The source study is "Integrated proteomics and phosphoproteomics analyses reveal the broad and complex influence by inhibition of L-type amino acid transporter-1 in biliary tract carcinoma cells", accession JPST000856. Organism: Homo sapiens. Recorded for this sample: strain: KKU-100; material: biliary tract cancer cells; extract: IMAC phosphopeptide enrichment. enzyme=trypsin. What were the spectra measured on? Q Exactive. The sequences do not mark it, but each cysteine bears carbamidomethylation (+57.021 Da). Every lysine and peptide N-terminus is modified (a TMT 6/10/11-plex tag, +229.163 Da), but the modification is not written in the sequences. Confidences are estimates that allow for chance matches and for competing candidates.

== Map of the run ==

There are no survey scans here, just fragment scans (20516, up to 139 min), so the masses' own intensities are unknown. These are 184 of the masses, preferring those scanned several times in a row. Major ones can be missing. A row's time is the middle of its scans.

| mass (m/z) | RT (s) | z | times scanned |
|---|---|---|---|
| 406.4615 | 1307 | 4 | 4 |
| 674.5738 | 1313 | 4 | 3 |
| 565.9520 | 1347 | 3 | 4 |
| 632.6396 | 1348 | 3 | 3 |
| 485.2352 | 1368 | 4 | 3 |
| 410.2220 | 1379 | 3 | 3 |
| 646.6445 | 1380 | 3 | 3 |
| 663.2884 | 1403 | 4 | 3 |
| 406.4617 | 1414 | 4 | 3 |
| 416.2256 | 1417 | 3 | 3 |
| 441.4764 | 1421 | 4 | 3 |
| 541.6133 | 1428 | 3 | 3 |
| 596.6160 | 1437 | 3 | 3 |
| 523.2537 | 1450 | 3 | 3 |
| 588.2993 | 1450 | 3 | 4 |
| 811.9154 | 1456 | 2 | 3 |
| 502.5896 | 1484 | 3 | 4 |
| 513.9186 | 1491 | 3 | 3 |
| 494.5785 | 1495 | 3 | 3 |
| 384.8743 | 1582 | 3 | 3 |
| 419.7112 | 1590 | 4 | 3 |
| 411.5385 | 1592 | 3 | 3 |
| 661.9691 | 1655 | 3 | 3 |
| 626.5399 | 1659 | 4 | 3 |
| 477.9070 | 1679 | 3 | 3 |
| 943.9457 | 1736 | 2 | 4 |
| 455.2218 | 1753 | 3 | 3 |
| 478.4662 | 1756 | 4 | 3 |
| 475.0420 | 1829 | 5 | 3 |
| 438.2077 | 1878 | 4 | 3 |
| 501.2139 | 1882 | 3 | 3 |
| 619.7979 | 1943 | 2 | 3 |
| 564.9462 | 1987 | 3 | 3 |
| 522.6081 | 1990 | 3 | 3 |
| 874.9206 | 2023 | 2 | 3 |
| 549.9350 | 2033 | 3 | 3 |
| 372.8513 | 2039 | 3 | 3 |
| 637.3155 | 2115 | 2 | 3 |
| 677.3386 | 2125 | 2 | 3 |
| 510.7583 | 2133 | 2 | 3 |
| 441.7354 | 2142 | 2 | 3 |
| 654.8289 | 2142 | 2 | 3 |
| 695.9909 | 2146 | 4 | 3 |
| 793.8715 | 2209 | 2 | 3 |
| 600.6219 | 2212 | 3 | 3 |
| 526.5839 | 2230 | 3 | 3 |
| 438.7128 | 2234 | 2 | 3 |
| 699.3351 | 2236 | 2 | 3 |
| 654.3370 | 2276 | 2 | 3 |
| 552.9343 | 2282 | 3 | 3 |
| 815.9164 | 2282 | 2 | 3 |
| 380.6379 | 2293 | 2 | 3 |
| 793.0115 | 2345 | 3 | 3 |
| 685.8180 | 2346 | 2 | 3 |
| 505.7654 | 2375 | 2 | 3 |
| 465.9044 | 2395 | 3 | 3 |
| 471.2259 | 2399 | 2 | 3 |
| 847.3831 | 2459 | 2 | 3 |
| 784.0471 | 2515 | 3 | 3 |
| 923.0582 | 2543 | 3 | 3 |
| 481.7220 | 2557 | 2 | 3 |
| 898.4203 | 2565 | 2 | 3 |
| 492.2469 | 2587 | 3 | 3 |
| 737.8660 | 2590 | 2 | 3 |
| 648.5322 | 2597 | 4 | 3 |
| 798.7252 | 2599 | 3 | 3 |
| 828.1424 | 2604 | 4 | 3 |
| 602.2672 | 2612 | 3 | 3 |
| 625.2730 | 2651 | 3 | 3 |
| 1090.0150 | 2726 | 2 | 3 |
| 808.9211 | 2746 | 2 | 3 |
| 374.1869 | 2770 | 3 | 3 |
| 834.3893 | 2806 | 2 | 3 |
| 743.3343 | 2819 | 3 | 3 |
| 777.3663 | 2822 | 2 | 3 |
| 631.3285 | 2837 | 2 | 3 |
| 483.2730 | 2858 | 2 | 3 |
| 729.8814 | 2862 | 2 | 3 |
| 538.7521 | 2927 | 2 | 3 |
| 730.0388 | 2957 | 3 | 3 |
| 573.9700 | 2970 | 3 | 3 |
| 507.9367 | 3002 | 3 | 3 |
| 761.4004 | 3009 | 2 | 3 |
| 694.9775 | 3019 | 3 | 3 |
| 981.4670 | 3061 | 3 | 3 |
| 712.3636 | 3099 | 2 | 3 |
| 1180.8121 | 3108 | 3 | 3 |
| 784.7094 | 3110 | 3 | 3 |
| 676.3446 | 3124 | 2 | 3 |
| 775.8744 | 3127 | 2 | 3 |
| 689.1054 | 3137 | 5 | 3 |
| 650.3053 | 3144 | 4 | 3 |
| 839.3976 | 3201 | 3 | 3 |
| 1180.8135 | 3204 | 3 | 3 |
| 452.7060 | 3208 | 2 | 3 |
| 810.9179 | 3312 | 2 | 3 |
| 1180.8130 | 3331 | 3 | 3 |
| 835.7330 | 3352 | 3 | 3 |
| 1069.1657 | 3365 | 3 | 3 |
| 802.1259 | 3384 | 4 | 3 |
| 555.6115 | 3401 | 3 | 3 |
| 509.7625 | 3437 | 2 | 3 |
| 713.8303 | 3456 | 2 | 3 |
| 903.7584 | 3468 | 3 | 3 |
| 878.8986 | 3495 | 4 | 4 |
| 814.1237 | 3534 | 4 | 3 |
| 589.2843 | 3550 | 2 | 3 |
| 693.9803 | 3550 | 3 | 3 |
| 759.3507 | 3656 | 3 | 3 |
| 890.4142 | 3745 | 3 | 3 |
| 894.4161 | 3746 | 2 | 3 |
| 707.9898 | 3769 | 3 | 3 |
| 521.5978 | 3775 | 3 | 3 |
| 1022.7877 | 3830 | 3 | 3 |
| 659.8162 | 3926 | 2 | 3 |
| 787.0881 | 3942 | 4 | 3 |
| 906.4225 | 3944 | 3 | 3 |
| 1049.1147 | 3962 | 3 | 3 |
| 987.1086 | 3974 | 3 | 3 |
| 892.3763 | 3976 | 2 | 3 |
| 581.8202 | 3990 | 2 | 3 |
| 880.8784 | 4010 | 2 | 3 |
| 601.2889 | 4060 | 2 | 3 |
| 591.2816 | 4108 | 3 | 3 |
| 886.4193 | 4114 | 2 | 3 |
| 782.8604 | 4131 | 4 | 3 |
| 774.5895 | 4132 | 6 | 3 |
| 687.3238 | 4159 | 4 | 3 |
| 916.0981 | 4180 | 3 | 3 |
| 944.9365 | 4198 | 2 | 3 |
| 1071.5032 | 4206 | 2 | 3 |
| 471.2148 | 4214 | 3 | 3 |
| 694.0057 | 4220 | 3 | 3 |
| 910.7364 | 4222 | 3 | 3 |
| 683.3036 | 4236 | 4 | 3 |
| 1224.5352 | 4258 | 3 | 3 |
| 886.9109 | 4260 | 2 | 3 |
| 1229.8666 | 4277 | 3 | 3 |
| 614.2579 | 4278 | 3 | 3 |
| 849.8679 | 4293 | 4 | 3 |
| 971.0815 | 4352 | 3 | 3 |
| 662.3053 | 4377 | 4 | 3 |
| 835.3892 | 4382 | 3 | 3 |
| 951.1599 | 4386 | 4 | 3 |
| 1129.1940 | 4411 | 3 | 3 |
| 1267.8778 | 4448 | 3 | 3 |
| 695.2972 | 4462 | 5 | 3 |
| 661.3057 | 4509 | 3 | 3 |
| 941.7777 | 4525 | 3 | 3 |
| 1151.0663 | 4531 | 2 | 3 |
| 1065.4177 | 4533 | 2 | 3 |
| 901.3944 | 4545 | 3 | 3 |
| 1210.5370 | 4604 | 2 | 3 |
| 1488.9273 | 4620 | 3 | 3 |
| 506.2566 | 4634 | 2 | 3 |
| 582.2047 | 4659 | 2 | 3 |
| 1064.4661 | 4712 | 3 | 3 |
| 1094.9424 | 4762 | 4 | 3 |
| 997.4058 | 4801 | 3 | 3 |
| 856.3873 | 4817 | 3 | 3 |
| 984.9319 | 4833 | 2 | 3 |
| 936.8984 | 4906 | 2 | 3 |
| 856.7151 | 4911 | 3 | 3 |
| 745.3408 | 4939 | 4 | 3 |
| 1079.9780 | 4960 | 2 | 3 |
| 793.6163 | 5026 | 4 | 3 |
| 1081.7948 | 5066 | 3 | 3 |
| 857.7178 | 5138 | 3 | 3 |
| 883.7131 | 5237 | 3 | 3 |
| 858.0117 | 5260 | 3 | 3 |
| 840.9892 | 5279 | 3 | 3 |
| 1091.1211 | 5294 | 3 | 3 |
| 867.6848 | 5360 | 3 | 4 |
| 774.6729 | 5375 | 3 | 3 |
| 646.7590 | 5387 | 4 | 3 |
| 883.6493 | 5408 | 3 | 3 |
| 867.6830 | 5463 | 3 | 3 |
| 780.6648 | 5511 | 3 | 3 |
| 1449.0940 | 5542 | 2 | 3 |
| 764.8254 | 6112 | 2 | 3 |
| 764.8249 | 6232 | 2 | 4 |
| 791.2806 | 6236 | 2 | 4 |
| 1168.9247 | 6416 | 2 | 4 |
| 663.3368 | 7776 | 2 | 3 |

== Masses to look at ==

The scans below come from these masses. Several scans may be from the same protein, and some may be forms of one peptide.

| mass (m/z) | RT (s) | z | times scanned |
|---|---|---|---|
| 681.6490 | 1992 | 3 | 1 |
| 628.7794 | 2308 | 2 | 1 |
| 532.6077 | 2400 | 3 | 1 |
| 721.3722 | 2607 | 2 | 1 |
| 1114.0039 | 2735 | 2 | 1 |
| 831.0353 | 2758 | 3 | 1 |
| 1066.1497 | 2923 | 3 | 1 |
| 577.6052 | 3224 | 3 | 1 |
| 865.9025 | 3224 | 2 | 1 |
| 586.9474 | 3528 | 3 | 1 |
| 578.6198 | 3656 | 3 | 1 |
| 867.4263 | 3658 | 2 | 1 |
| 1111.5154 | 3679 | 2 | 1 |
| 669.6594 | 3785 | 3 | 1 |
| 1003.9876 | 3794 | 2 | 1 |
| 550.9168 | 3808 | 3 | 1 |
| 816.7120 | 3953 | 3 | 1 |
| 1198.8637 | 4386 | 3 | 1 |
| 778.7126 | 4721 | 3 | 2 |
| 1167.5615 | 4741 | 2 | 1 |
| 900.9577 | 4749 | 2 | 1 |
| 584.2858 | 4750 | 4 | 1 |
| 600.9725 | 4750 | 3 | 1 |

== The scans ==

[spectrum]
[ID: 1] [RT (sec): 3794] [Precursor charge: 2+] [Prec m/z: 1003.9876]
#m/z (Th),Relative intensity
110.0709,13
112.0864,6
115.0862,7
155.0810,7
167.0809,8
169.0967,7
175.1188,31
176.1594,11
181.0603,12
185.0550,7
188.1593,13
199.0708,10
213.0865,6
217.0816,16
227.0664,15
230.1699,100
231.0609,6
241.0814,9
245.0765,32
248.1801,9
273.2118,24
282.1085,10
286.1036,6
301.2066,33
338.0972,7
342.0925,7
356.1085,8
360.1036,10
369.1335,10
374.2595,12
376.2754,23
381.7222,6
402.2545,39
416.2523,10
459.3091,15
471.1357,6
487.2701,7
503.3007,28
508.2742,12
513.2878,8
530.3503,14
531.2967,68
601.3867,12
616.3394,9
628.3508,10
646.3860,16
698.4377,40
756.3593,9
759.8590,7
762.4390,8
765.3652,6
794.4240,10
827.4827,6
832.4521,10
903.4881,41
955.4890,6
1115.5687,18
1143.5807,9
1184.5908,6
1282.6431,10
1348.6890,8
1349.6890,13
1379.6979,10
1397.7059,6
Assignments: 175.1188 y1 +R, 646.3860 y6, 832.4521 y8 +GE, 903.4881 y9 +A, 1115.5687 y11 +PD, 301.2066 b1 +A, 402.2545 b2 +T, 531.2967 b3 +E, 628.3508 b4 +P, 1184.5908 y12-H3PO4, 513.2878 b3-H2O, 794.4240 b6-H3PO4, 273.2118 a1, 374.2595 a2, 503.3007 a3, 112.0864 imm(R-NH3), 230.1699 cleaved tag
Candidate: ATEPPS(ph)PDAGELSLASR
Confidence: high, 99%
From: ATP-dependent RNA helicase SUPV3L1, mitochondrial (SUPV3L1, Q8IYB8)

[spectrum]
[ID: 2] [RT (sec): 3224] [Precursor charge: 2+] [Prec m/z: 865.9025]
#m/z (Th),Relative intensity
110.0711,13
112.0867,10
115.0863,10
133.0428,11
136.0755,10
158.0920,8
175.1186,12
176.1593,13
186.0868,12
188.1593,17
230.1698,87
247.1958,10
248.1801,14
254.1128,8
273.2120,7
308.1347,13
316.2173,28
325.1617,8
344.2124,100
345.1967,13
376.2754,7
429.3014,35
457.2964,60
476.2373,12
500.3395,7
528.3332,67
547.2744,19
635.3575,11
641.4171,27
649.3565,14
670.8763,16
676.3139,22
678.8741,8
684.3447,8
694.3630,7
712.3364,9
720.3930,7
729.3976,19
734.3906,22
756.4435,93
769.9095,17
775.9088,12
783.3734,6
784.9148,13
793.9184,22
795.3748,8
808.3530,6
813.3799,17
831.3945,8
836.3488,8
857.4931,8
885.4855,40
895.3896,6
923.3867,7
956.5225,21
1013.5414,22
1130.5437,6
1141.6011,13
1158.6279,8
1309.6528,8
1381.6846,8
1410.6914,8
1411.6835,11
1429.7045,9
Assignments: 344.2124 b1 +N, 457.2964 b2 +L, 528.3332 b3 +A, 641.4171 b4 +L, 756.4435 b5 +D, 885.4855 b6 +E, 956.5225 b7 +A, 1013.5414 b8 +G, 1141.6011 b9 +Q, 649.3565 b10^2 +R, 783.3734 b12^2 +ST(ph), 734.3906 b12-H3PO4^2, 316.2173 a1, 429.3014 a2, 500.3395 a3, 857.4931 a6, 158.0920 internal GQ-CO, 186.0868 internal GQ, 112.0867 imm(R-NH3), 230.1698 cleaved tag
Candidate: NLALDEAGQRST(ph)M(ox)
Confidence: medium, 65%
Alternatives: NLALDEAGQRS(ph)TM(ox) (very low, 35%)
Localization is not certain.
From: Plasma membrane ascorbate-dependent reductase CYBRD1 (CYBRD1, Q53TN4)

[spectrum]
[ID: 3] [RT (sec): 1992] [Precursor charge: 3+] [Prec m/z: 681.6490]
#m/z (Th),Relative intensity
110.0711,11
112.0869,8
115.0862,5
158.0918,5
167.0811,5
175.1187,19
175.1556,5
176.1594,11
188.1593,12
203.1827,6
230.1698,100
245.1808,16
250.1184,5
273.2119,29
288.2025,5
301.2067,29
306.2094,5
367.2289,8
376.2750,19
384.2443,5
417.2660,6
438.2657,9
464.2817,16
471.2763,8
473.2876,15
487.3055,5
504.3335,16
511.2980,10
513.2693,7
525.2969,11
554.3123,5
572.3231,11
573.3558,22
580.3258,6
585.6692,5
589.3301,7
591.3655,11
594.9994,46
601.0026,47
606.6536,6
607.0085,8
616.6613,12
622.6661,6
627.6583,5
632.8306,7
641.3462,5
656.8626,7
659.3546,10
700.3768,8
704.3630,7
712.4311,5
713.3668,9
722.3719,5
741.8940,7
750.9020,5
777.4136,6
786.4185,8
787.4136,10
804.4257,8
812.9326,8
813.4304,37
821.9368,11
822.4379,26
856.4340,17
Assignments: 376.2750 y1 +K, 504.3335 y2 +Q, 591.3655 y3 +S, 513.2693 y6^2 +PT(ph)R, 301.2067 b1 +A, 487.3055 y2-NH3, 573.3558 y3-H2O, 464.2817 y6-H3PO4^2, 384.2443 b2-CH4SO, 471.2763 b3-CH4SO, 572.3231 b4-CH4SO, 659.3546 b5-CH4SO, 787.4136 b6-CH4SO, 273.2119 a1, 112.0869 imm(R-NH3), 230.1698 cleaved tag
Candidate: AM(ox)STSQS(ph)PT(ph)RSQK
Confidence: very low, 15%
Alternatives: AM(ox)STSQS(ph)PTRS(ph)QK (very low, 10%); AM(ox)S(ph)TSQSPT(ph)RSQK (very low, 10%); AM(ox)STS(ph)QSPT(ph)RSQK (very low, 5%)
Localization is not certain.
From: Zinc finger protein with KRAB and SCAN domains 8 (ZKSCAN8, Q15776), if the peptide is right

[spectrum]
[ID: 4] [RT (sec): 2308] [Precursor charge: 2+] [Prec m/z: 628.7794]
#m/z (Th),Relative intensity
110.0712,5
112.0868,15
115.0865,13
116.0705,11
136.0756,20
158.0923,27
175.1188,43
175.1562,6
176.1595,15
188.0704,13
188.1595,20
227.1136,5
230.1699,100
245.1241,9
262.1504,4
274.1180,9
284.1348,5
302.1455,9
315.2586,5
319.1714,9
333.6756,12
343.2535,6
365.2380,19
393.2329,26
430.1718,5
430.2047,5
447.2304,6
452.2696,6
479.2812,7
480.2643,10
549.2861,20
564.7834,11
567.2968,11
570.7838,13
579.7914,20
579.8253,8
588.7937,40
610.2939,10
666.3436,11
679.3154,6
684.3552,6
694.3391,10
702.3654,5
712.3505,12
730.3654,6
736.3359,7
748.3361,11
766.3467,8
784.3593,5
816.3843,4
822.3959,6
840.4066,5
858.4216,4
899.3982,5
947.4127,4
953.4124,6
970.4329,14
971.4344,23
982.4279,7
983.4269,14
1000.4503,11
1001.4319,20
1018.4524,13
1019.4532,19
Assignments: 175.1188 y1 +R, 262.1504 y2 +S, 319.1714 y3 +G, 447.2304 y4 +Q, 610.2939 y5 +Y, 393.2329 b1 +Y, 480.2643 b2 +S, 158.0923 y1-NH3, 245.1241 y2-NH3, 302.1455 y3-NH3, 430.2047 y4-NH3, 679.3154 y6-H3PO4, 766.3467 y7-H3PO4, 549.2861 b3-H3PO4, 712.3505 b4-H3PO4, 840.4066 b5-H3PO4, 365.2380 a1, 452.2696 a2, 579.7914 precursor-H3PO4^2, 112.0868 imm(R-NH3), 136.0756 imm(Y), 230.1699 cleaved tag
Candidate: YSS(ph)YQGSR
Confidence: high, 99%
From: Partitioning defective 3 homolog (PARD3, Q8TEW0)

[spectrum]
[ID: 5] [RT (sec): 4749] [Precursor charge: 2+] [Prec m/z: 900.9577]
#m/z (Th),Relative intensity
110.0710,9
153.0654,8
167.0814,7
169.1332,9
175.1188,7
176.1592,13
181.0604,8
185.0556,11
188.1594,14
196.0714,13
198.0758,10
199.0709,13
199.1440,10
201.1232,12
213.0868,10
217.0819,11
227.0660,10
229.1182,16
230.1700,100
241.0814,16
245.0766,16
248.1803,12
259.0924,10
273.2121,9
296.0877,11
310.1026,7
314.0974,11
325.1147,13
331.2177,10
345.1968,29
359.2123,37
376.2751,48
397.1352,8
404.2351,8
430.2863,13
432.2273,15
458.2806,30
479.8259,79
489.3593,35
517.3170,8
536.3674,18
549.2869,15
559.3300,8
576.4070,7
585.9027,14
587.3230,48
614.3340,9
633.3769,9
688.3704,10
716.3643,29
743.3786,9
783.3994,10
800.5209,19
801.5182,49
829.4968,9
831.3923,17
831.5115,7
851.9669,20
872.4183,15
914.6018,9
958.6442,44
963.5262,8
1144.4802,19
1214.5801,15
Assignments: 376.2751 y1 +K, 489.3593 y2 +L, 831.5115 y5 +VQD, 345.1968 b1 +D, 432.2273 b2 +S, 614.3340 b4-H3PO4, 743.3786 b5-H3PO4, 872.4183 b6-H3PO4, 1214.5801 b9-H3PO4, 404.2351 a2, 517.3170 a3, 851.9669 precursor-H3PO4^2, 230.1700 cleaved tag
Candidate: DSLS(ph)EEVQDLK
Confidence: high, 99%
From: Golgin subfamily B member 1 (GOLGB1, Q14789)

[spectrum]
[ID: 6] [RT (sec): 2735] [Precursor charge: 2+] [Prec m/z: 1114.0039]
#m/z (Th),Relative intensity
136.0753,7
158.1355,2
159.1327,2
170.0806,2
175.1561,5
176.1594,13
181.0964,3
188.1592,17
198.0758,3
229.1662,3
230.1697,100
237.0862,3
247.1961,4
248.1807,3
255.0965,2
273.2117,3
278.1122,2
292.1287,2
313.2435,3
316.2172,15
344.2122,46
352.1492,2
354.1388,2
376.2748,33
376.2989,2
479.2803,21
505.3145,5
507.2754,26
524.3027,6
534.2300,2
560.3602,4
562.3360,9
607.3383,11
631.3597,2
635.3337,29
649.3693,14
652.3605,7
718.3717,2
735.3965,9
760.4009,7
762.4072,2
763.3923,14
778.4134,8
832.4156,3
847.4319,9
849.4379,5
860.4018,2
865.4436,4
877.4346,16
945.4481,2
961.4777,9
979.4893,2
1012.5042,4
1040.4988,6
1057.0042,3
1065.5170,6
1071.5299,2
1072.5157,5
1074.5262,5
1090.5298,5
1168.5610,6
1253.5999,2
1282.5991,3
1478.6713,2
Assignments: 376.2748 y1 +K, 505.3145 y2 +E, 562.3360 y3 +G, 649.3693 y4 +S, 778.4134 y5 +E, 344.2122 b1 +N, 507.2754 b2 +Y, 635.3337 b3 +Q, 763.3923 b4 +Q, 877.4346 b5 +N, 1040.4988 b6 +Y, 1168.5610 b7 +Q, 1282.5991 b8 +N, 631.3597 y4-H2O, 760.4009 y5-H2O, 847.4319 y6-H3PO4, 961.4777 y7-H3PO4, 860.4018 b5-NH3, 316.2172 a1, 479.2803 a2, 607.3383 a3, 735.3965 a4, 849.4379 a5, 1012.5042 a6, 278.1122 internal NY, 292.1287 internal YQ, 534.2300 internal YQQN, 136.0753 imm(Y), 230.1697 cleaved tag
Candidate: NYQQNYQNS(ph)ESGEK
Confidence: high, 99%
From: Y-box-binding protein 1 (YBX1, P67809)

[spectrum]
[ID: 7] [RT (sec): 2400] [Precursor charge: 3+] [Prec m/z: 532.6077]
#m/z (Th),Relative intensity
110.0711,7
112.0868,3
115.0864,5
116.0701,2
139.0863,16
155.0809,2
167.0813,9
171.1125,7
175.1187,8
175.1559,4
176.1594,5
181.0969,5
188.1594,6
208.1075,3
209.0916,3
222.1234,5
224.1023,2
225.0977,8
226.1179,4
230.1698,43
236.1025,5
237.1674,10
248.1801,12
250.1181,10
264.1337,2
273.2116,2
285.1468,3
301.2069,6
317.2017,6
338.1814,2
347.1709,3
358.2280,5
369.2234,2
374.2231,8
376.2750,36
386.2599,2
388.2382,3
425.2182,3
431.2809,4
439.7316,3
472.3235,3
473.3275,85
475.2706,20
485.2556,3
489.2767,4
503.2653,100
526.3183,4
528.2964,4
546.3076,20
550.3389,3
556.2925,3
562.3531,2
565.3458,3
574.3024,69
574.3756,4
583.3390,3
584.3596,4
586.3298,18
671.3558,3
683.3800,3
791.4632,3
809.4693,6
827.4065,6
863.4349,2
Assignments: 376.2750 y1 +K, 473.3275 y2 +P, 237.1674 y2^2, 574.3756 y3 +T, 317.2017 b1 +S, 374.2231 b2 +G, 503.2653 b3 +E, 574.3024 b4 +A, 671.3558 b5 +P, 485.2556 b3-H2O, 556.2925 b4-H2O, 827.4065 b7-H3PO4, 475.2706 a3, 546.3076 a4, 230.1698 cleaved tag
Candidate: SGEAPSS(ph)PTPK
Confidence: medium, 80%
Alternatives: SGEAPS(ph)SPTPK (very low, 15%)
Localization is not certain.
From: DNA ligase 3 (LIG3, P49916)

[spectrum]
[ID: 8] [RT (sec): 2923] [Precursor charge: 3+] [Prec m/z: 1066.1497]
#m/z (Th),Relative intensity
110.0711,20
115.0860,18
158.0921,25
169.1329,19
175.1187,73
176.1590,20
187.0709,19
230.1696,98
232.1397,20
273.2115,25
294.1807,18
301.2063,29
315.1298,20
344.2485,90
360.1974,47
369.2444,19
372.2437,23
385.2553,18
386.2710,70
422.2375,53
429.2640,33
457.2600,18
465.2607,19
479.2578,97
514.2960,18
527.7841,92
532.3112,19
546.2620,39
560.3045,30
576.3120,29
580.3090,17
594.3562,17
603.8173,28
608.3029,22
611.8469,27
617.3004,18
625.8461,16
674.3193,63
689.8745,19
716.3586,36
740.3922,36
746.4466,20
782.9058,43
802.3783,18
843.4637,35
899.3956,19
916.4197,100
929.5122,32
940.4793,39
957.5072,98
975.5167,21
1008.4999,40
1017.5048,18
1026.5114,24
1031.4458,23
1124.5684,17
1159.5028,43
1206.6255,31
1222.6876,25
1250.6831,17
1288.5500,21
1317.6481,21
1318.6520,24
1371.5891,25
Assignments: 175.1187 y1 +R, 232.1397 y2 +G, 360.1974 y3 +Q, 546.2620 y5 +GE, 617.3004 y6 +A, 674.3193 y7 +G, 802.3783 y8 +Q, 916.4197 y9 +N, 1031.4458 y10 +D, 1159.5028 y12 +GA, 1288.5500 y13 +E, 386.2710 b1 +R, 158.0921 y1-NH3, 899.3956 y9-NH3, 1371.5891 y14-CH4SO, 594.3562 b3-NH3, 843.4637 b5-H3PO4, 422.2375 b5-H3PO4^2, 957.5072 b6-H3PO4, 479.2578 b6-H3PO4^2, 527.7841 b7-H3PO4^2, 576.3120 b8-H3PO4^2, 1250.6831 b9-H3PO4, 625.8461 b9-H3PO4^2, 689.8745 b10-H3PO4^2, 782.9058 b12-H3PO4^2, 187.0709 internal GE, 294.1807 internal PPV, 315.1298 internal QGE, 608.3029 internal PPVQGE, 230.1696 cleaved tag
Candidate: RPQYS(ph)NPPVQGEVM(ox)EGADNQGAGEQGR
Confidence: high, 99%
From: Y-box-binding protein 1 (YBX1, P67809)

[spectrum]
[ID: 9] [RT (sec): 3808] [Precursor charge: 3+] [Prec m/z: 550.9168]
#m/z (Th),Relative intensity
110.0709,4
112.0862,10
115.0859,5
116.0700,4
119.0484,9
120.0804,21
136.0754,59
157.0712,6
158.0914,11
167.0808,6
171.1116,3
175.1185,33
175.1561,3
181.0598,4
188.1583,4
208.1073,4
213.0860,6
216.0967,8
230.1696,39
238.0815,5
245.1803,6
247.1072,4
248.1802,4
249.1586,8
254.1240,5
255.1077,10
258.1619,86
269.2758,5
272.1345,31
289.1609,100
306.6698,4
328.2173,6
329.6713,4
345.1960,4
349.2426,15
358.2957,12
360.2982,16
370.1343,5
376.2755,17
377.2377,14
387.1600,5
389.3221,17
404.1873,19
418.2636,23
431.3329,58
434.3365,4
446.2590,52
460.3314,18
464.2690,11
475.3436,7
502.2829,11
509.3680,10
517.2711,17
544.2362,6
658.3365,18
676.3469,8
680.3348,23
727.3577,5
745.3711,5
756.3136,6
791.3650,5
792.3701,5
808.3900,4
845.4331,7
Assignments: 175.1185 y1 +R, 289.1609 y2 +N, 404.1873 y3 +D, 517.2711 y4 +I, 680.3348 y5 +Y, 808.3900 y6 +Q, 377.2377 b1 +F, 544.2362 b2 +S(ph), 756.3136 b4 +PD, 158.0914 y1-NH3, 272.1345 y2-NH3, 387.1600 y3-NH3, 791.3650 y6-NH3, 446.2590 b2-H3PO4, 658.3365 b4-H3PO4, 745.3711 b5-H3PO4, 349.2426 a1, 213.0860 internal PD, 216.0967 internal SQ, 112.0862 imm(R-NH3), 120.0804 imm(F), 136.0754 imm(Y), 230.1696 cleaved tag
Candidate: FS(ph)PDSQYIDNR
Confidence: high, 99%
From: Partitioning defective 3 homolog (PARD3, Q8TEW0)

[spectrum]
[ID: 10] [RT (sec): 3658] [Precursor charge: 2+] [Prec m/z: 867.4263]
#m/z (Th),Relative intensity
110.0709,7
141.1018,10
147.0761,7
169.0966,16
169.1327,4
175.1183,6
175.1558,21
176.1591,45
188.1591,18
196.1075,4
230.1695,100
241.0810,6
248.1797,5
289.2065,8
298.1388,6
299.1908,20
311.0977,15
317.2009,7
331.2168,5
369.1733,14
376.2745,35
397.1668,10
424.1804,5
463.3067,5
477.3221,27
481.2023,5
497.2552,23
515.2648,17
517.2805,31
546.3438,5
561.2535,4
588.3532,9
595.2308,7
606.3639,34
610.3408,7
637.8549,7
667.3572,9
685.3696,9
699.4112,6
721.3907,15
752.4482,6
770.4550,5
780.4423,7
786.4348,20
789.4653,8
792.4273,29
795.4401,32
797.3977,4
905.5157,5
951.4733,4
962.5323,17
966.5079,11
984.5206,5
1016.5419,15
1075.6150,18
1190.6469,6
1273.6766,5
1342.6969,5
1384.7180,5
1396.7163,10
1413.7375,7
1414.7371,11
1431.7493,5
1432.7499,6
Assignments: 376.2745 y1 +K, 477.3221 y2 +T, 606.3639 y3 +E, 721.3907 y4 +D, 792.4273 y5 +A, 905.5157 y6 +I, 962.5323 y7 +G, 1075.6150 y8 +L, 1190.6469 y9 +D, 397.1668 b1 +S(ph), 588.3532 y3-H2O, 1273.6766 y10-CH4SO, 561.2535 b3-H3PO4, 595.2308 b3-CH4SO, 369.1733 a1, 230.1695 cleaved tag
Candidate: S(ph)M(ox)DLGIADETK
Confidence: high, 99%
From: Partitioning defective 3 homolog (PARD3, Q8TEW0)

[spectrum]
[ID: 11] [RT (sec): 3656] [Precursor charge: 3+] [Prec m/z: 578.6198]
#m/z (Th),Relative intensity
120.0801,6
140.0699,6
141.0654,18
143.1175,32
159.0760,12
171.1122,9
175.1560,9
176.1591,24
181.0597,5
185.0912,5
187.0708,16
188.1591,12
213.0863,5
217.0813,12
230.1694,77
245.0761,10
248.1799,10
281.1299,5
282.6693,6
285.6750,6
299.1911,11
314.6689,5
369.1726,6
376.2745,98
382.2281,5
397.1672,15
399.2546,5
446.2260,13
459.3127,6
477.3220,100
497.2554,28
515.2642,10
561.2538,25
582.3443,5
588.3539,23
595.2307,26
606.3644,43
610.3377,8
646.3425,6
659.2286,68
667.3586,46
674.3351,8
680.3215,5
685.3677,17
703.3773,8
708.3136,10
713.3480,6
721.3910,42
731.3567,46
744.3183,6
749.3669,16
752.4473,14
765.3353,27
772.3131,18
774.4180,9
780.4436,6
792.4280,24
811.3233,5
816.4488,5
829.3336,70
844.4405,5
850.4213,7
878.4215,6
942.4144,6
The same neutral mass as scan 10, in a different charge state and at about the same time. The peaks in common include scan 10's b1, y1, y2, y3, y4 and y5.
Assignments: 376.2745 y1 +K, 477.3220 y2 +T, 606.3644 y3 +E, 721.3910 y4 +D, 792.4280 y5 +A, 397.1672 b1 +S(ph), 659.2286 b3 +M(ox)D, 772.3131 b4 +L, 829.3336 b5 +G, 942.4144 b6 +I, 459.3127 y2-H2O, 588.3539 y3-H2O, 703.3773 y4-H2O, 774.4180 y5-H2O, 446.2260 b2-H3PO4, 561.2538 b3-H3PO4, 595.2307 b3-CH4SO, 674.3351 b4-H3PO4, 708.3136 b4-CH4SO, 731.3567 b5-H3PO4, 765.3353 b5-CH4SO, 811.3233 b5-H2O, 844.4405 b6-H3PO4, 878.4215 b6-CH4SO, 369.1726 a1, 744.3183 a4, 143.1175 internal LG-CO, 159.0760 internal AD-CO, 171.1122 internal LG, 187.0708 internal AD, 217.0813 internal DE-CO, 245.0761 internal DE, 230.1694 cleaved tag
Candidate: S(ph)M(ox)DLGIADETK
Confidence: high, 99%
From: Partitioning defective 3 homolog (PARD3, Q8TEW0)

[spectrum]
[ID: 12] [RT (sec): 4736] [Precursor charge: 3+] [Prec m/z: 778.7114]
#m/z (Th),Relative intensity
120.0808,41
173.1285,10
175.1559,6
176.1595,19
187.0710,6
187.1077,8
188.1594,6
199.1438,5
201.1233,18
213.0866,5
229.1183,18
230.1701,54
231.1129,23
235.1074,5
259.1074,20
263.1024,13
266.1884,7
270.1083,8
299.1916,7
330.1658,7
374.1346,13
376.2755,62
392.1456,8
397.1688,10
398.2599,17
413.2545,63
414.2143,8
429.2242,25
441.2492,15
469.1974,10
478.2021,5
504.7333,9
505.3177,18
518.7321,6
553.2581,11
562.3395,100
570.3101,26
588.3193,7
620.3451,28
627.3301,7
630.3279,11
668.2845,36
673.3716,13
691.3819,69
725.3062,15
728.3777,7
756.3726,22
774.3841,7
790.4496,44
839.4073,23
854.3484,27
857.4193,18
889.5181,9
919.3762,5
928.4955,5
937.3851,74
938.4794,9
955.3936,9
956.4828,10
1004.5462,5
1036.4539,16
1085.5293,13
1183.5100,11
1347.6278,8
Assignments: 376.2755 y1 +K, 505.3177 y2 +E, 562.3395 y3 +G, 691.3819 y4 +E, 790.4496 y5 +V, 889.5181 y6 +V, 1004.5462 y7 +D, 397.1688 b1 +S(ph), 553.2581 b3 +VG, 668.2845 b4 +D, 725.3062 b5 +G, 854.3484 b6 +E, 955.3936 b7 +T, 1183.5100 b9 +VE, 673.3716 y4-H2O, 398.2599 b2-H3PO4, 570.3101 b4-H3PO4, 627.3301 b5-H3PO4, 756.3726 b6-H3PO4, 857.4193 b7-H3PO4, 937.3851 b7-H2O, 956.4828 b8-H3PO4, 1036.4539 b8-H2O, 1085.5293 b9-H3PO4, 1347.6278 b11-H3PO4, 173.1285 internal TV-CO, 187.0710 internal GE, 199.1438 internal VV, 201.1233 internal TV, 229.1183 internal VE, 235.1074 internal FD-CO, 263.1024 internal FD, 330.1658 internal ETV, 374.1346 internal EFD-H2O, 392.1456 internal EFD, 120.0808 imm(F), 230.1701 cleaved tag
Candidate: S(ph)VGDGETVEFDVVEGEK
Confidence: high, 99%
From: Y-box-binding protein 1 (YBX1, P67809) (or a close relative)

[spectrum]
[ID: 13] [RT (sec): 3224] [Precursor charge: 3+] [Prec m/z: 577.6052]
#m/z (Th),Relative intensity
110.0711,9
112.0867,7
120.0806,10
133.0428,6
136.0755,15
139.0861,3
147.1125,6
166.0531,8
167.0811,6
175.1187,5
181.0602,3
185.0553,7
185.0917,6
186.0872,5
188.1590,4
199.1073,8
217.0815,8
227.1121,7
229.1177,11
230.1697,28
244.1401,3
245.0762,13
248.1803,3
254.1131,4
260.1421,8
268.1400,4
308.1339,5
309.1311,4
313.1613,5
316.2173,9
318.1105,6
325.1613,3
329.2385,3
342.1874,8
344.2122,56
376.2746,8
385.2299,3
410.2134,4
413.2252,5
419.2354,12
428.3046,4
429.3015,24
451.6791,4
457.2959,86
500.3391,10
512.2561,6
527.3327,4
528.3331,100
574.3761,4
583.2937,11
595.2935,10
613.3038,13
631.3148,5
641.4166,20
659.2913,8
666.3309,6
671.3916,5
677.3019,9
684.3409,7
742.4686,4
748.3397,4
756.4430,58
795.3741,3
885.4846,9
Assignments: 166.0531 y1 +M(ox), 344.2122 b1 +N, 457.2959 b2 +L, 528.3331 b3 +A, 641.4166 b4 +L, 756.4430 b5 +D, 885.4846 b6 +E, 677.3019 y6-H3PO4, 748.3397 y7-H3PO4, 316.2173 a1, 429.3015 a2, 500.3391 a3, 186.0872 internal GQ, 217.0815 internal DE-CO, 229.1177 internal LD, 244.1401 internal RS, 245.0762 internal DE, 342.1874 internal GQR, 413.2252 internal AGQR, 112.0867 imm(R-NH3), 230.1697 cleaved tag
Candidate: NLALDEAGQRST(ph)M(ox)
Confidence: low, 55%
Alternatives: NLALDEAGQRS(ph)TM(ox) (low, 45%)
Localization is not certain.
From: Plasma membrane ascorbate-dependent reductase CYBRD1 (CYBRD1, Q53TN4)

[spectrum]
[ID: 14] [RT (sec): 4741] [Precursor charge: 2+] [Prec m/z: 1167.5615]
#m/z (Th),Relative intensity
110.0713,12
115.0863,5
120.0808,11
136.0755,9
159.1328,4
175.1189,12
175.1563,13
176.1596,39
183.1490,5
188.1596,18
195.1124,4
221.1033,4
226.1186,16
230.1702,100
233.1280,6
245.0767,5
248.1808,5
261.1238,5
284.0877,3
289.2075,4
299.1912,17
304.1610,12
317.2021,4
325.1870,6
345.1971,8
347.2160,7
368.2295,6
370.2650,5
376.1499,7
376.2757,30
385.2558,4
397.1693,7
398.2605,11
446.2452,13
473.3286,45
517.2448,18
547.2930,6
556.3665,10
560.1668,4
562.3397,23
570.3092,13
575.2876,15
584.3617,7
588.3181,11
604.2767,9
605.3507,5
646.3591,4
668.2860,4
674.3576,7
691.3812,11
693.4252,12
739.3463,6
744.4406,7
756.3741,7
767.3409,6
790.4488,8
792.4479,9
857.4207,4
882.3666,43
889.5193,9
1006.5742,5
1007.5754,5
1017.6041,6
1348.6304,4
The same neutral mass as scan 12, in a different charge state and at about the same time. Shared peaks include that scan's b1, b4, y1, y3, y4, y5 and y6.
Assignments: 376.2757 y1 +K, 562.3397 y3 +GE, 691.3812 y4 +E, 790.4488 y5 +V, 889.5193 y6 +V, 397.1693 b1 +S(ph), 668.2860 b4 +VGD, 674.3576 y4-NH3, 398.2605 b2-H3PO4, 570.3092 b4-H3PO4, 756.3741 b6-H3PO4, 857.4207 b7-H3PO4, 120.0808 imm(F), 230.1702 cleaved tag
Candidate: S(ph)VGDGETVEFDVVEGEK
Confidence: high, 99%
From: Y-box-binding protein 1 (YBX1, P67809) (or a close relative)

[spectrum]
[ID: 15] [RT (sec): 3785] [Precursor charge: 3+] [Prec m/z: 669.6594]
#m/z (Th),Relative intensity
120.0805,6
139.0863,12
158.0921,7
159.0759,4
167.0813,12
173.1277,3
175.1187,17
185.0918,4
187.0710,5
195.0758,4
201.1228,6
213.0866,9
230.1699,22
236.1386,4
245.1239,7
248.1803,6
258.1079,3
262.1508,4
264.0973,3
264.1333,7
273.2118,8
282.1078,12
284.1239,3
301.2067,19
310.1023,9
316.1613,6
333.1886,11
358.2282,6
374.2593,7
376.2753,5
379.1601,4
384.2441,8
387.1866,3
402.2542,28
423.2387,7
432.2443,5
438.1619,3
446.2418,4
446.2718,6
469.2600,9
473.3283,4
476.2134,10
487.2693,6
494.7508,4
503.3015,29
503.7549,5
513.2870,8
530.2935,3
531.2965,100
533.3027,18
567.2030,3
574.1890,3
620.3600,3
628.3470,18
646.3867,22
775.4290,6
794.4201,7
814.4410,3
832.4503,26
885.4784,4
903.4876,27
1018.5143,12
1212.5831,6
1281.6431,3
Same neutral mass as scan 1, in a different charge state and at about the same time. Recurring here: that scan's b1, b2, b3, b4, y1, y6, y8 and y9.
Assignments: 175.1187 y1 +R, 262.1508 y2 +S, 333.1886 y3 +A, 446.2718 y4 +L, 533.3027 y5 +S, 646.3867 y6 +L, 775.4290 y7 +E, 832.4503 y8 +G, 903.4876 y9 +A, 1018.5143 y10 +D, 301.2067 b1 +A, 402.2542 b2 +T, 531.2965 b3 +E, 628.3470 b4 +P, 158.0921 y1-NH3, 245.1239 y2-NH3, 316.1613 y3-NH3, 814.4410 y8-H2O, 885.4784 y9-H2O, 1281.6431 y13-H3PO4, 384.2441 b2-H2O, 513.2870 b3-H2O, 794.4201 b6-H3PO4, 273.2118 a1, 374.2593 a2, 503.3015 a3, 159.0759 internal AS, 173.1277 internal LS-CO, 185.0918 internal PD-CO, 187.0710 internal DA, 201.1228 internal LS, 213.0866 internal PD, 258.1079 internal AGE, 284.1239 internal PDA, 387.1866 internal GELS, 574.1890 internal PPS(ph)PD, 230.1699 cleaved tag
Candidate: ATEPPS(ph)PDAGELSLASR
Confidence: high, 99%
From: ATP-dependent RNA helicase SUPV3L1, mitochondrial (SUPV3L1, Q8IYB8)

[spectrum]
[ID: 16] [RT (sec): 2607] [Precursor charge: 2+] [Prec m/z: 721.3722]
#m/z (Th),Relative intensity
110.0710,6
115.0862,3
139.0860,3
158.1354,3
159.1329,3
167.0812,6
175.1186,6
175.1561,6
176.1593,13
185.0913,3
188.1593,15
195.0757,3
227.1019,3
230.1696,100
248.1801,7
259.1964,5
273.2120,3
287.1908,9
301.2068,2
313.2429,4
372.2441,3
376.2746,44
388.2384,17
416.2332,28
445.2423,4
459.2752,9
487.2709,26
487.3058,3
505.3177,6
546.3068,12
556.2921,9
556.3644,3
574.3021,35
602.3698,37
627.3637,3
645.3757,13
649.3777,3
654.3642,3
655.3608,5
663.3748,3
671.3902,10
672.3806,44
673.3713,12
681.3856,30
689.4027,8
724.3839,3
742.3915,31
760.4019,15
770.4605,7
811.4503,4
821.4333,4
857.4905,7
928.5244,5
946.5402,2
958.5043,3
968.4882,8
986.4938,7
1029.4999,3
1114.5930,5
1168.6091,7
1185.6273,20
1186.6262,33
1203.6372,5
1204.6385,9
Assignments: 376.2746 y1 +K, 505.3177 y2 +E, 602.3698 y3 +P, 287.1908 b1 +G, 416.2332 b2 +E, 487.2709 b3 +A, 574.3021 b4 +S, 673.3713 b5 +V, 487.3058 y2-H2O, 671.3902 y4-H3PO4, 770.4605 y5-H3PO4, 857.4905 y6-H3PO4, 928.5244 y7-H3PO4, 556.2921 b4-H2O, 655.3608 b5-H2O, 742.3915 b6-H3PO4, 968.4882 b8-H3PO4, 259.1964 a1, 388.2384 a2, 459.2752 a3, 546.3068 a4, 645.3757 a5, 672.3806 precursor-H3PO4^2, 227.1019 internal PE, 230.1696 cleaved tag
Candidate: GEASVS(ph)PEK
Confidence: high, 99%
From: Treacle protein (TCOF1, Q13428)

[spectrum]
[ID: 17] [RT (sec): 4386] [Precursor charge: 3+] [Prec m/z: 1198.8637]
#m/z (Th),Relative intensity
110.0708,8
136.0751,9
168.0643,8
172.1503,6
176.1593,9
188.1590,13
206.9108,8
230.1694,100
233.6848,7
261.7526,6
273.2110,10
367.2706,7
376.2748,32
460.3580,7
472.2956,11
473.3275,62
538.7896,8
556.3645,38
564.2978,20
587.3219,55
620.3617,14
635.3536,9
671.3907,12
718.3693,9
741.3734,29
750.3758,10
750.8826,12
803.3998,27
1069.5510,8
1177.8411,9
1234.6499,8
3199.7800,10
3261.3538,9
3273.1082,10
Assignments: no assignments
Candidate: unidentified

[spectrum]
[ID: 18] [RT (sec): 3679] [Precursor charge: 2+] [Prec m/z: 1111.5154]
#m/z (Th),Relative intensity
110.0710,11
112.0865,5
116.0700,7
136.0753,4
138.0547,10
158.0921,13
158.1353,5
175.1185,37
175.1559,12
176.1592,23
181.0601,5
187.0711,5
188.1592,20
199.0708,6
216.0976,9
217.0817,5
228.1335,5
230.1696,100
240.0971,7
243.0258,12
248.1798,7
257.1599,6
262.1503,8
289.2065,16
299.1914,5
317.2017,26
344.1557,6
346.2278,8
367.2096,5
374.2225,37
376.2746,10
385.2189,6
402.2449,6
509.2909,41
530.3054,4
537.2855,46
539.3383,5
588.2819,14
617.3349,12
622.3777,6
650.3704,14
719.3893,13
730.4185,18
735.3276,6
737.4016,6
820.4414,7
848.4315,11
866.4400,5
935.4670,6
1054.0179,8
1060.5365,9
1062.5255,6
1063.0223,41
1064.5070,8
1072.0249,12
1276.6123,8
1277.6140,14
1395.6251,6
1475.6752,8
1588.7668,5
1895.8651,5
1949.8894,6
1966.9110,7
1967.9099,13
Assignments: 175.1185 y1 +R, 402.2449 y3 +QV, 530.3054 y4 +Q, 617.3349 y5 +S, 730.4185 y6 +I, 1060.5365 y9 +NSE, 317.2017 b1 +S, 374.2225 b2 +G, 537.2855 b3 +Y, 650.3704 b4 +I, 737.4016 b5 +S, 866.4400 b6 +E, 158.0921 y1-NH3, 257.1599 y2-NH3, 385.2189 y3-NH3, 719.3893 b5-H2O, 848.4315 b6-H2O, 935.4670 b7-H3PO4, 1064.5070 b8-H3PO4, 289.2065 a1, 346.2278 a2, 509.2909 a3, 622.3777 a4, 1062.5255 precursor-H3PO4^2, 199.0708 internal SE-H2O, 216.0976 internal SQ, 217.0817 internal SE, 228.1335 internal QV, 344.1557 internal SQQ, 112.0865 imm(R-NH3), 136.0753 imm(Y), 230.1696 cleaved tag
Candidate: SGYISES(ph)ENSEISQQVR
Confidence: fairly high, 90%
Alternatives: SGYIS(ph)ESENSEISQQVR (very low, 5%)
Localization is not certain.
From: ATPase family AAA domain-containing protein 5 (ATAD5, Q96QE3)

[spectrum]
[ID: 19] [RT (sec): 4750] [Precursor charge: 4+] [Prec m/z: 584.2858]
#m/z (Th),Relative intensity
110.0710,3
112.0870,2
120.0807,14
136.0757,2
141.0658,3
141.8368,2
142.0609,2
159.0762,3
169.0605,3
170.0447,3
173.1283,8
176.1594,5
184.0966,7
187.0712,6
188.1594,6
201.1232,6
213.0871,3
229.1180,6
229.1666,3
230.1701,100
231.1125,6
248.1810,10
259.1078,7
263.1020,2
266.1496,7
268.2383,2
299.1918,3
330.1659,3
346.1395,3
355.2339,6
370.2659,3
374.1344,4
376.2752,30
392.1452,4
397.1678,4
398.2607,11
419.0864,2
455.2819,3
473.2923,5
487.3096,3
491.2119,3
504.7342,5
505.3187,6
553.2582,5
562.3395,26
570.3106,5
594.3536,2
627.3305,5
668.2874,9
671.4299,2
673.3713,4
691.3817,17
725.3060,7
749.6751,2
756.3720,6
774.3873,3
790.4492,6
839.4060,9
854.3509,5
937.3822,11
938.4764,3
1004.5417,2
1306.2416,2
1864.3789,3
Same neutral mass as scan 12, in a different charge state and at about the same time. Shared peaks include scan 12's b5, b6, y1, y2, y3, y4, y5 and y7.
Assignments: 376.2752 y1 +K, 505.3187 y2 +E, 562.3395 y3 +G, 691.3817 y4 +E, 790.4492 y5 +V, 1004.5417 y7 +DV, 397.1678 b1 +S(ph), 553.2582 b3 +VG, 668.2874 b4 +D, 725.3060 b5 +G, 854.3509 b6 +E, 487.3096 y2-H2O, 673.3713 y4-H2O, 398.2607 b2-H3PO4, 455.2819 b3-H3PO4, 570.3106 b4-H3PO4, 627.3305 b5-H3PO4, 756.3720 b6-H3PO4, 937.3822 b7-H2O, 330.1659 internal ETV, 374.1344 internal EFD-H2O, 392.1452 internal EFD, 491.2119 internal VEFD, 120.0807 imm(F), 230.1701 cleaved tag
Candidate: S(ph)VGDGETVEFDVVEGEK
Confidence: high, 99%
From: Y-box-binding protein 1 (YBX1, P67809) (or a close relative)

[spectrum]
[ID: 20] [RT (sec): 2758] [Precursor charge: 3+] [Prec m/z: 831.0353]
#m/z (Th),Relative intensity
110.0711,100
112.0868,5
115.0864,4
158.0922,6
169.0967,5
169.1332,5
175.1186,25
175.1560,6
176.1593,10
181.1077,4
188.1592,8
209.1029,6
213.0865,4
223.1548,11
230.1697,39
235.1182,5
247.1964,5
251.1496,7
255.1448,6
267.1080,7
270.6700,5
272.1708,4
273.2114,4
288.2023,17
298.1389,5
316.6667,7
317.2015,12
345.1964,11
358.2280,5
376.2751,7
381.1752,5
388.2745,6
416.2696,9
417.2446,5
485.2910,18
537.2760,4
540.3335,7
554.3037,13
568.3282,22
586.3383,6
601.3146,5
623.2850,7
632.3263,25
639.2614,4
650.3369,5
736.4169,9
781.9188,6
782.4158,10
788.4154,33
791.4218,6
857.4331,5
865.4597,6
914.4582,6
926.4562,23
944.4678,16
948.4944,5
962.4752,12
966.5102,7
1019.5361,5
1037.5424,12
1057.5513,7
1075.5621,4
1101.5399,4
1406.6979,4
Assignments: 175.1186 y1 +R, 288.2023 y2 +L, 417.2446 y3 +E, 554.3037 y4 +H, 788.4154 y6 +PH, 317.2015 b1 +S, 416.2696 b2 +V, 158.0922 y1-NH3, 537.2760 y4-NH3, 857.4331 y7-H3PO4, 944.4678 y8-H3PO4, 1057.5513 y9-H3PO4, 485.2910 b3-H3PO4, 632.3263 b4-H3PO4, 1101.5399 b9-H3PO4, 388.2745 a2, 169.0967 internal PA, 181.1077 internal AH-CO, 209.1029 internal AH, 223.1548 internal HI-CO, 235.1182 internal PH, 251.1496 internal HI, 267.1080 internal HE, 298.1389 internal PAE, 110.0711 imm(H), 112.0868 imm(R-NH3), 230.1697 cleaved tag
Candidate: SVS(ph)M(ox)PAETAHISS(ph)PHHELR
Confidence: low, 45%
Alternatives: SVSM(ox)PAET(ph)AHISS(ph)PHHELR (low, 40%)
Localization is not certain.
From: Inactive rhomboid protein 1 (RHBDF1, Q96CC6)

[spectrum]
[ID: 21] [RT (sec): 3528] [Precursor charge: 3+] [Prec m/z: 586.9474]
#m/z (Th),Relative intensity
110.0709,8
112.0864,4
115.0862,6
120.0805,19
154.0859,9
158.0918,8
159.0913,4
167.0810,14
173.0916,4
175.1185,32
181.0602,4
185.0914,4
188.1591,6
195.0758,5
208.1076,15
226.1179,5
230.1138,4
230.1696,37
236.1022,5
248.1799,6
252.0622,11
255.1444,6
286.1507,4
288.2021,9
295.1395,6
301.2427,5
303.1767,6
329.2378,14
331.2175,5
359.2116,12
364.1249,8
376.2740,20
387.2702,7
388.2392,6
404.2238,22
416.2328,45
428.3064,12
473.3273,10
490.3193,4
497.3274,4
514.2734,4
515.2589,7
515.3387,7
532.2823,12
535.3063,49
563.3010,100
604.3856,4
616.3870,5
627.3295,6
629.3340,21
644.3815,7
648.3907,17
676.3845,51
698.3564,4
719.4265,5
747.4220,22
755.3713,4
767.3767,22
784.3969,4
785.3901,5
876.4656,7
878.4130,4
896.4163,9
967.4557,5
Assignments: 175.1185 y1 +R, 303.1767 y2 +Q, 404.2238 y3 +T, 532.2823 y4 +Q, 629.3340 y5 +P, 359.2116 b1 +E, 416.2328 b2 +G, 563.3010 b3 +F, 676.3845 b4 +L, 747.4220 b5 +A, 876.4656 b6 +E, 158.0918 y1-NH3, 286.1507 y2-NH3, 514.2734 y4-H2O, 515.2589 y4-NH3, 698.3564 y6-H3PO4, 785.3901 y7-H3PO4, 331.2175 a1, 388.2392 a2, 535.3063 a3, 648.3907 a4, 719.4265 a5, 226.1179 internal PQ, 230.1138 internal QT, 112.0864 imm(R-NH3), 120.0805 imm(F), 230.1696 cleaved tag
Candidate: EGFLAESS(ph)PQTQR
Confidence: fairly high, 85%
Alternatives: EGFLAES(ph)SPQTQR (very low, 10%)
Localization is not certain.
From: Ankyrin repeat and SAM domain-containing protein 3 (ANKS3, Q6ZW76)

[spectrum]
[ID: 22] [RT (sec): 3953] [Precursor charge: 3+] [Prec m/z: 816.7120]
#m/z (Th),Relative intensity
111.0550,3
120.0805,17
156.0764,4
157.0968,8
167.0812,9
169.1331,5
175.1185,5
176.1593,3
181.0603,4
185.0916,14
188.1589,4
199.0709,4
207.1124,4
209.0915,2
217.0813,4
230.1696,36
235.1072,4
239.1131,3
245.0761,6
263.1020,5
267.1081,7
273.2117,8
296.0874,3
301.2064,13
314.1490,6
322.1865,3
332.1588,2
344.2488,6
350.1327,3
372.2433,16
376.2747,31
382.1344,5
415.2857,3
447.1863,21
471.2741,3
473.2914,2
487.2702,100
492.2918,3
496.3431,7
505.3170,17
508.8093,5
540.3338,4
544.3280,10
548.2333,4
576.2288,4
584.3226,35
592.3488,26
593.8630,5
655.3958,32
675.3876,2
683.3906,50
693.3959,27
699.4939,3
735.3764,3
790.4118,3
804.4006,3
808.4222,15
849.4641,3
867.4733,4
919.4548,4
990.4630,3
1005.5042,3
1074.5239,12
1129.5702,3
Assignments: 376.2747 y1 +K, 505.3170 y2 +E, 592.3488 y3 +S, 693.3959 y4 +T, 808.4222 y5 +D, 301.2064 b1 +A, 372.2433 b2 +A, 487.2702 b3 +D, 584.3226 b4 +P, 683.3906 b5 +V, 867.4733 b7 +PS, 1129.5702 b9 +FD, 675.3876 y4-H2O, 790.4118 y5-H2O, 919.4548 y6-NH3, 1005.5042 y7-H2O, 849.4641 b7-H2O, 273.2117 a1, 344.2488 a2, 655.3958 a5, 157.0968 internal PS-CO, 167.0812 internal PS-H2O, 185.0916 internal PS, 199.0709 internal DT-H2O, 207.1124 internal SF-CO, 217.0813 internal DT, 235.1072 internal SF, 245.0761 internal DE, 263.1020 internal FD, 314.1490 internal PSF-H2O, 332.1588 internal PSF, 350.1327 internal SFD, 447.1863 internal PSFD, 576.2288 internal PSFDE, 120.0805 imm(F), 230.1696 cleaved tag
Candidate: AADPVPSFDES(ph)SQDTSEK
Confidence: low, 50%
Alternatives: AADPVPSFDESS(ph)QDTSEK (low, 45%)
Localization is not certain.
From: ATPase family AAA domain-containing protein 5 (ATAD5, Q96QE3)

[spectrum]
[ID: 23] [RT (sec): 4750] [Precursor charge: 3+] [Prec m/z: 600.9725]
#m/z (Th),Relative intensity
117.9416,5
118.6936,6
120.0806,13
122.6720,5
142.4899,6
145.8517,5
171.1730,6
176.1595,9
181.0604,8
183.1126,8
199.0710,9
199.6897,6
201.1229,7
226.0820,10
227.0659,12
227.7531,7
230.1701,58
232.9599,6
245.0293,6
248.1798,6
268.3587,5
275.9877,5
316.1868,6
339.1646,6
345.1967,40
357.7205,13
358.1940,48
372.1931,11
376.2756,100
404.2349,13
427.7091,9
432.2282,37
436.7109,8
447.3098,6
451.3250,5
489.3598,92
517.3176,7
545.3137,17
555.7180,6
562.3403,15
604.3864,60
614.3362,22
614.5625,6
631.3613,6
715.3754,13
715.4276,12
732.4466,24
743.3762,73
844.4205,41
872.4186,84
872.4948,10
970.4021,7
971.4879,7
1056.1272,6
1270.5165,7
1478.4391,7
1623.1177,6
Same neutral mass as scan 5, at another charge and at about the same time. The peaks in common include that scan's b1, b2, y1 and y2.
Assignments: 376.2756 y1 +K, 489.3598 y2 +L, 604.3864 y3 +D, 732.4466 y4 +Q, 345.1967 b1 +D, 432.2282 b2 +S, 545.3137 b3 +L, 970.4021 b6 +S(ph)EE, 357.7205 y4-H2O^2, 614.3362 b4-H3PO4, 743.3762 b5-H3PO4, 872.4186 b6-H3PO4, 971.4879 b7-H3PO4, 404.2349 a2, 517.3176 a3, 183.1126 internal SL-H2O, 201.1229 internal SL, 230.1701 cleaved tag
Candidate: DSLS(ph)EEVQDLK
Confidence: high, 99%
From: Golgin subfamily B member 1 (GOLGB1, Q14789)

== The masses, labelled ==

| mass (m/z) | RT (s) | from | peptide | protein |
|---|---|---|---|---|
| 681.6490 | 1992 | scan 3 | AM(ox)STSQS(ph)PT(ph)RSQK (only a guess) | ZKSCAN8, if the peptide is right |
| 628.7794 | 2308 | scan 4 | YSS(ph)YQGSR | PARD3 |
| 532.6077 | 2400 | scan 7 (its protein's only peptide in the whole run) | SGEAPSS(ph)PTPK (site uncertain) | LIG3 (rests on one peptide) |
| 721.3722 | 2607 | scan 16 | GEASVS(ph)PEK | TCOF1 |
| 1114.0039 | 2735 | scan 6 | NYQQNYQNS(ph)ESGEK | YBX1 |
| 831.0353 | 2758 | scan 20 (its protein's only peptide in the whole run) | SVS(ph)M(ox)PAETAHISS(ph)PHHELR (site uncertain) | RHBDF1 (rests on one peptide) |
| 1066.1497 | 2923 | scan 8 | RPQYS(ph)NPPVQGEVM(ox)EGADNQGAGEQGR | YBX1 |
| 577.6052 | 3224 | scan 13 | NLALDEAGQRST(ph)M(ox) (site uncertain) | CYBRD1 |
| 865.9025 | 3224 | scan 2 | NLALDEAGQRST(ph)M(ox) (site uncertain) | CYBRD1 |
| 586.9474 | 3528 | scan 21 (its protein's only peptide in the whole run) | EGFLAESS(ph)PQTQR (site uncertain) | ANKS3 (rests on one peptide) |
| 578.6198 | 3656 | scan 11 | S(ph)M(ox)DLGIADETK | PARD3 |
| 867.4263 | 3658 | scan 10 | S(ph)M(ox)DLGIADETK | PARD3 |
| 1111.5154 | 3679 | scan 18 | SGYISES(ph)ENSEISQQVR (site uncertain) | ATAD5 |
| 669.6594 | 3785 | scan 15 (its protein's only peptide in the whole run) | ATEPPS(ph)PDAGELSLASR | SUPV3L1 (rests on one peptide) |
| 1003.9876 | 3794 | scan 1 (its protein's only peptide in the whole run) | ATEPPS(ph)PDAGELSLASR | SUPV3L1 (rests on one peptide) |
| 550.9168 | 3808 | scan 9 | FS(ph)PDSQYIDNR | PARD3 |
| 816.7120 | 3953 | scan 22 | AADPVPSFDES(ph)SQDTSEK (site uncertain) | ATAD5 |
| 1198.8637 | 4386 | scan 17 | unlabelled | - |
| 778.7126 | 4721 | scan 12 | S(ph)VGDGETVEFDVVEGEK | YBX1 (or a close relative) |
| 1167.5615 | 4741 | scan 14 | S(ph)VGDGETVEFDVVEGEK | YBX1 (or a close relative) |
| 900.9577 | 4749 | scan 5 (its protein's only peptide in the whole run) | DSLS(ph)EEVQDLK | GOLGB1 (rests on one peptide) |
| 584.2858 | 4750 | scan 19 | S(ph)VGDGETVEFDVVEGEK | YBX1 (or a close relative) |
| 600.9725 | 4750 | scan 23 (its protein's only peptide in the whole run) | DSLS(ph)EEVQDLK | GOLGB1 (rests on one peptide) |

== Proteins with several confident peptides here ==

- Scans 4, 9, 10 and 11: 3 peptides of Partitioning defective 3 homolog (PARD3, Q8TEW0). These scans cover residues 382-392, 852-862 and 1259-1266 of its 1356 residues.
- Scans 6, 8, 12, 14 and 19: 3 peptides of Y-box-binding protein 1 (YBX1, P67809). These scans cover residues 102-118, 157-170 and 205-231 of its 324 residues. 1 of the peptides could also come from a close relative.
- Scans 18 and 22: 2 peptides of ATPase family AAA domain-containing protein 5 (ATAD5, Q96QE3). These scans cover residues 302-318 and 806-823 of its 1844 residues.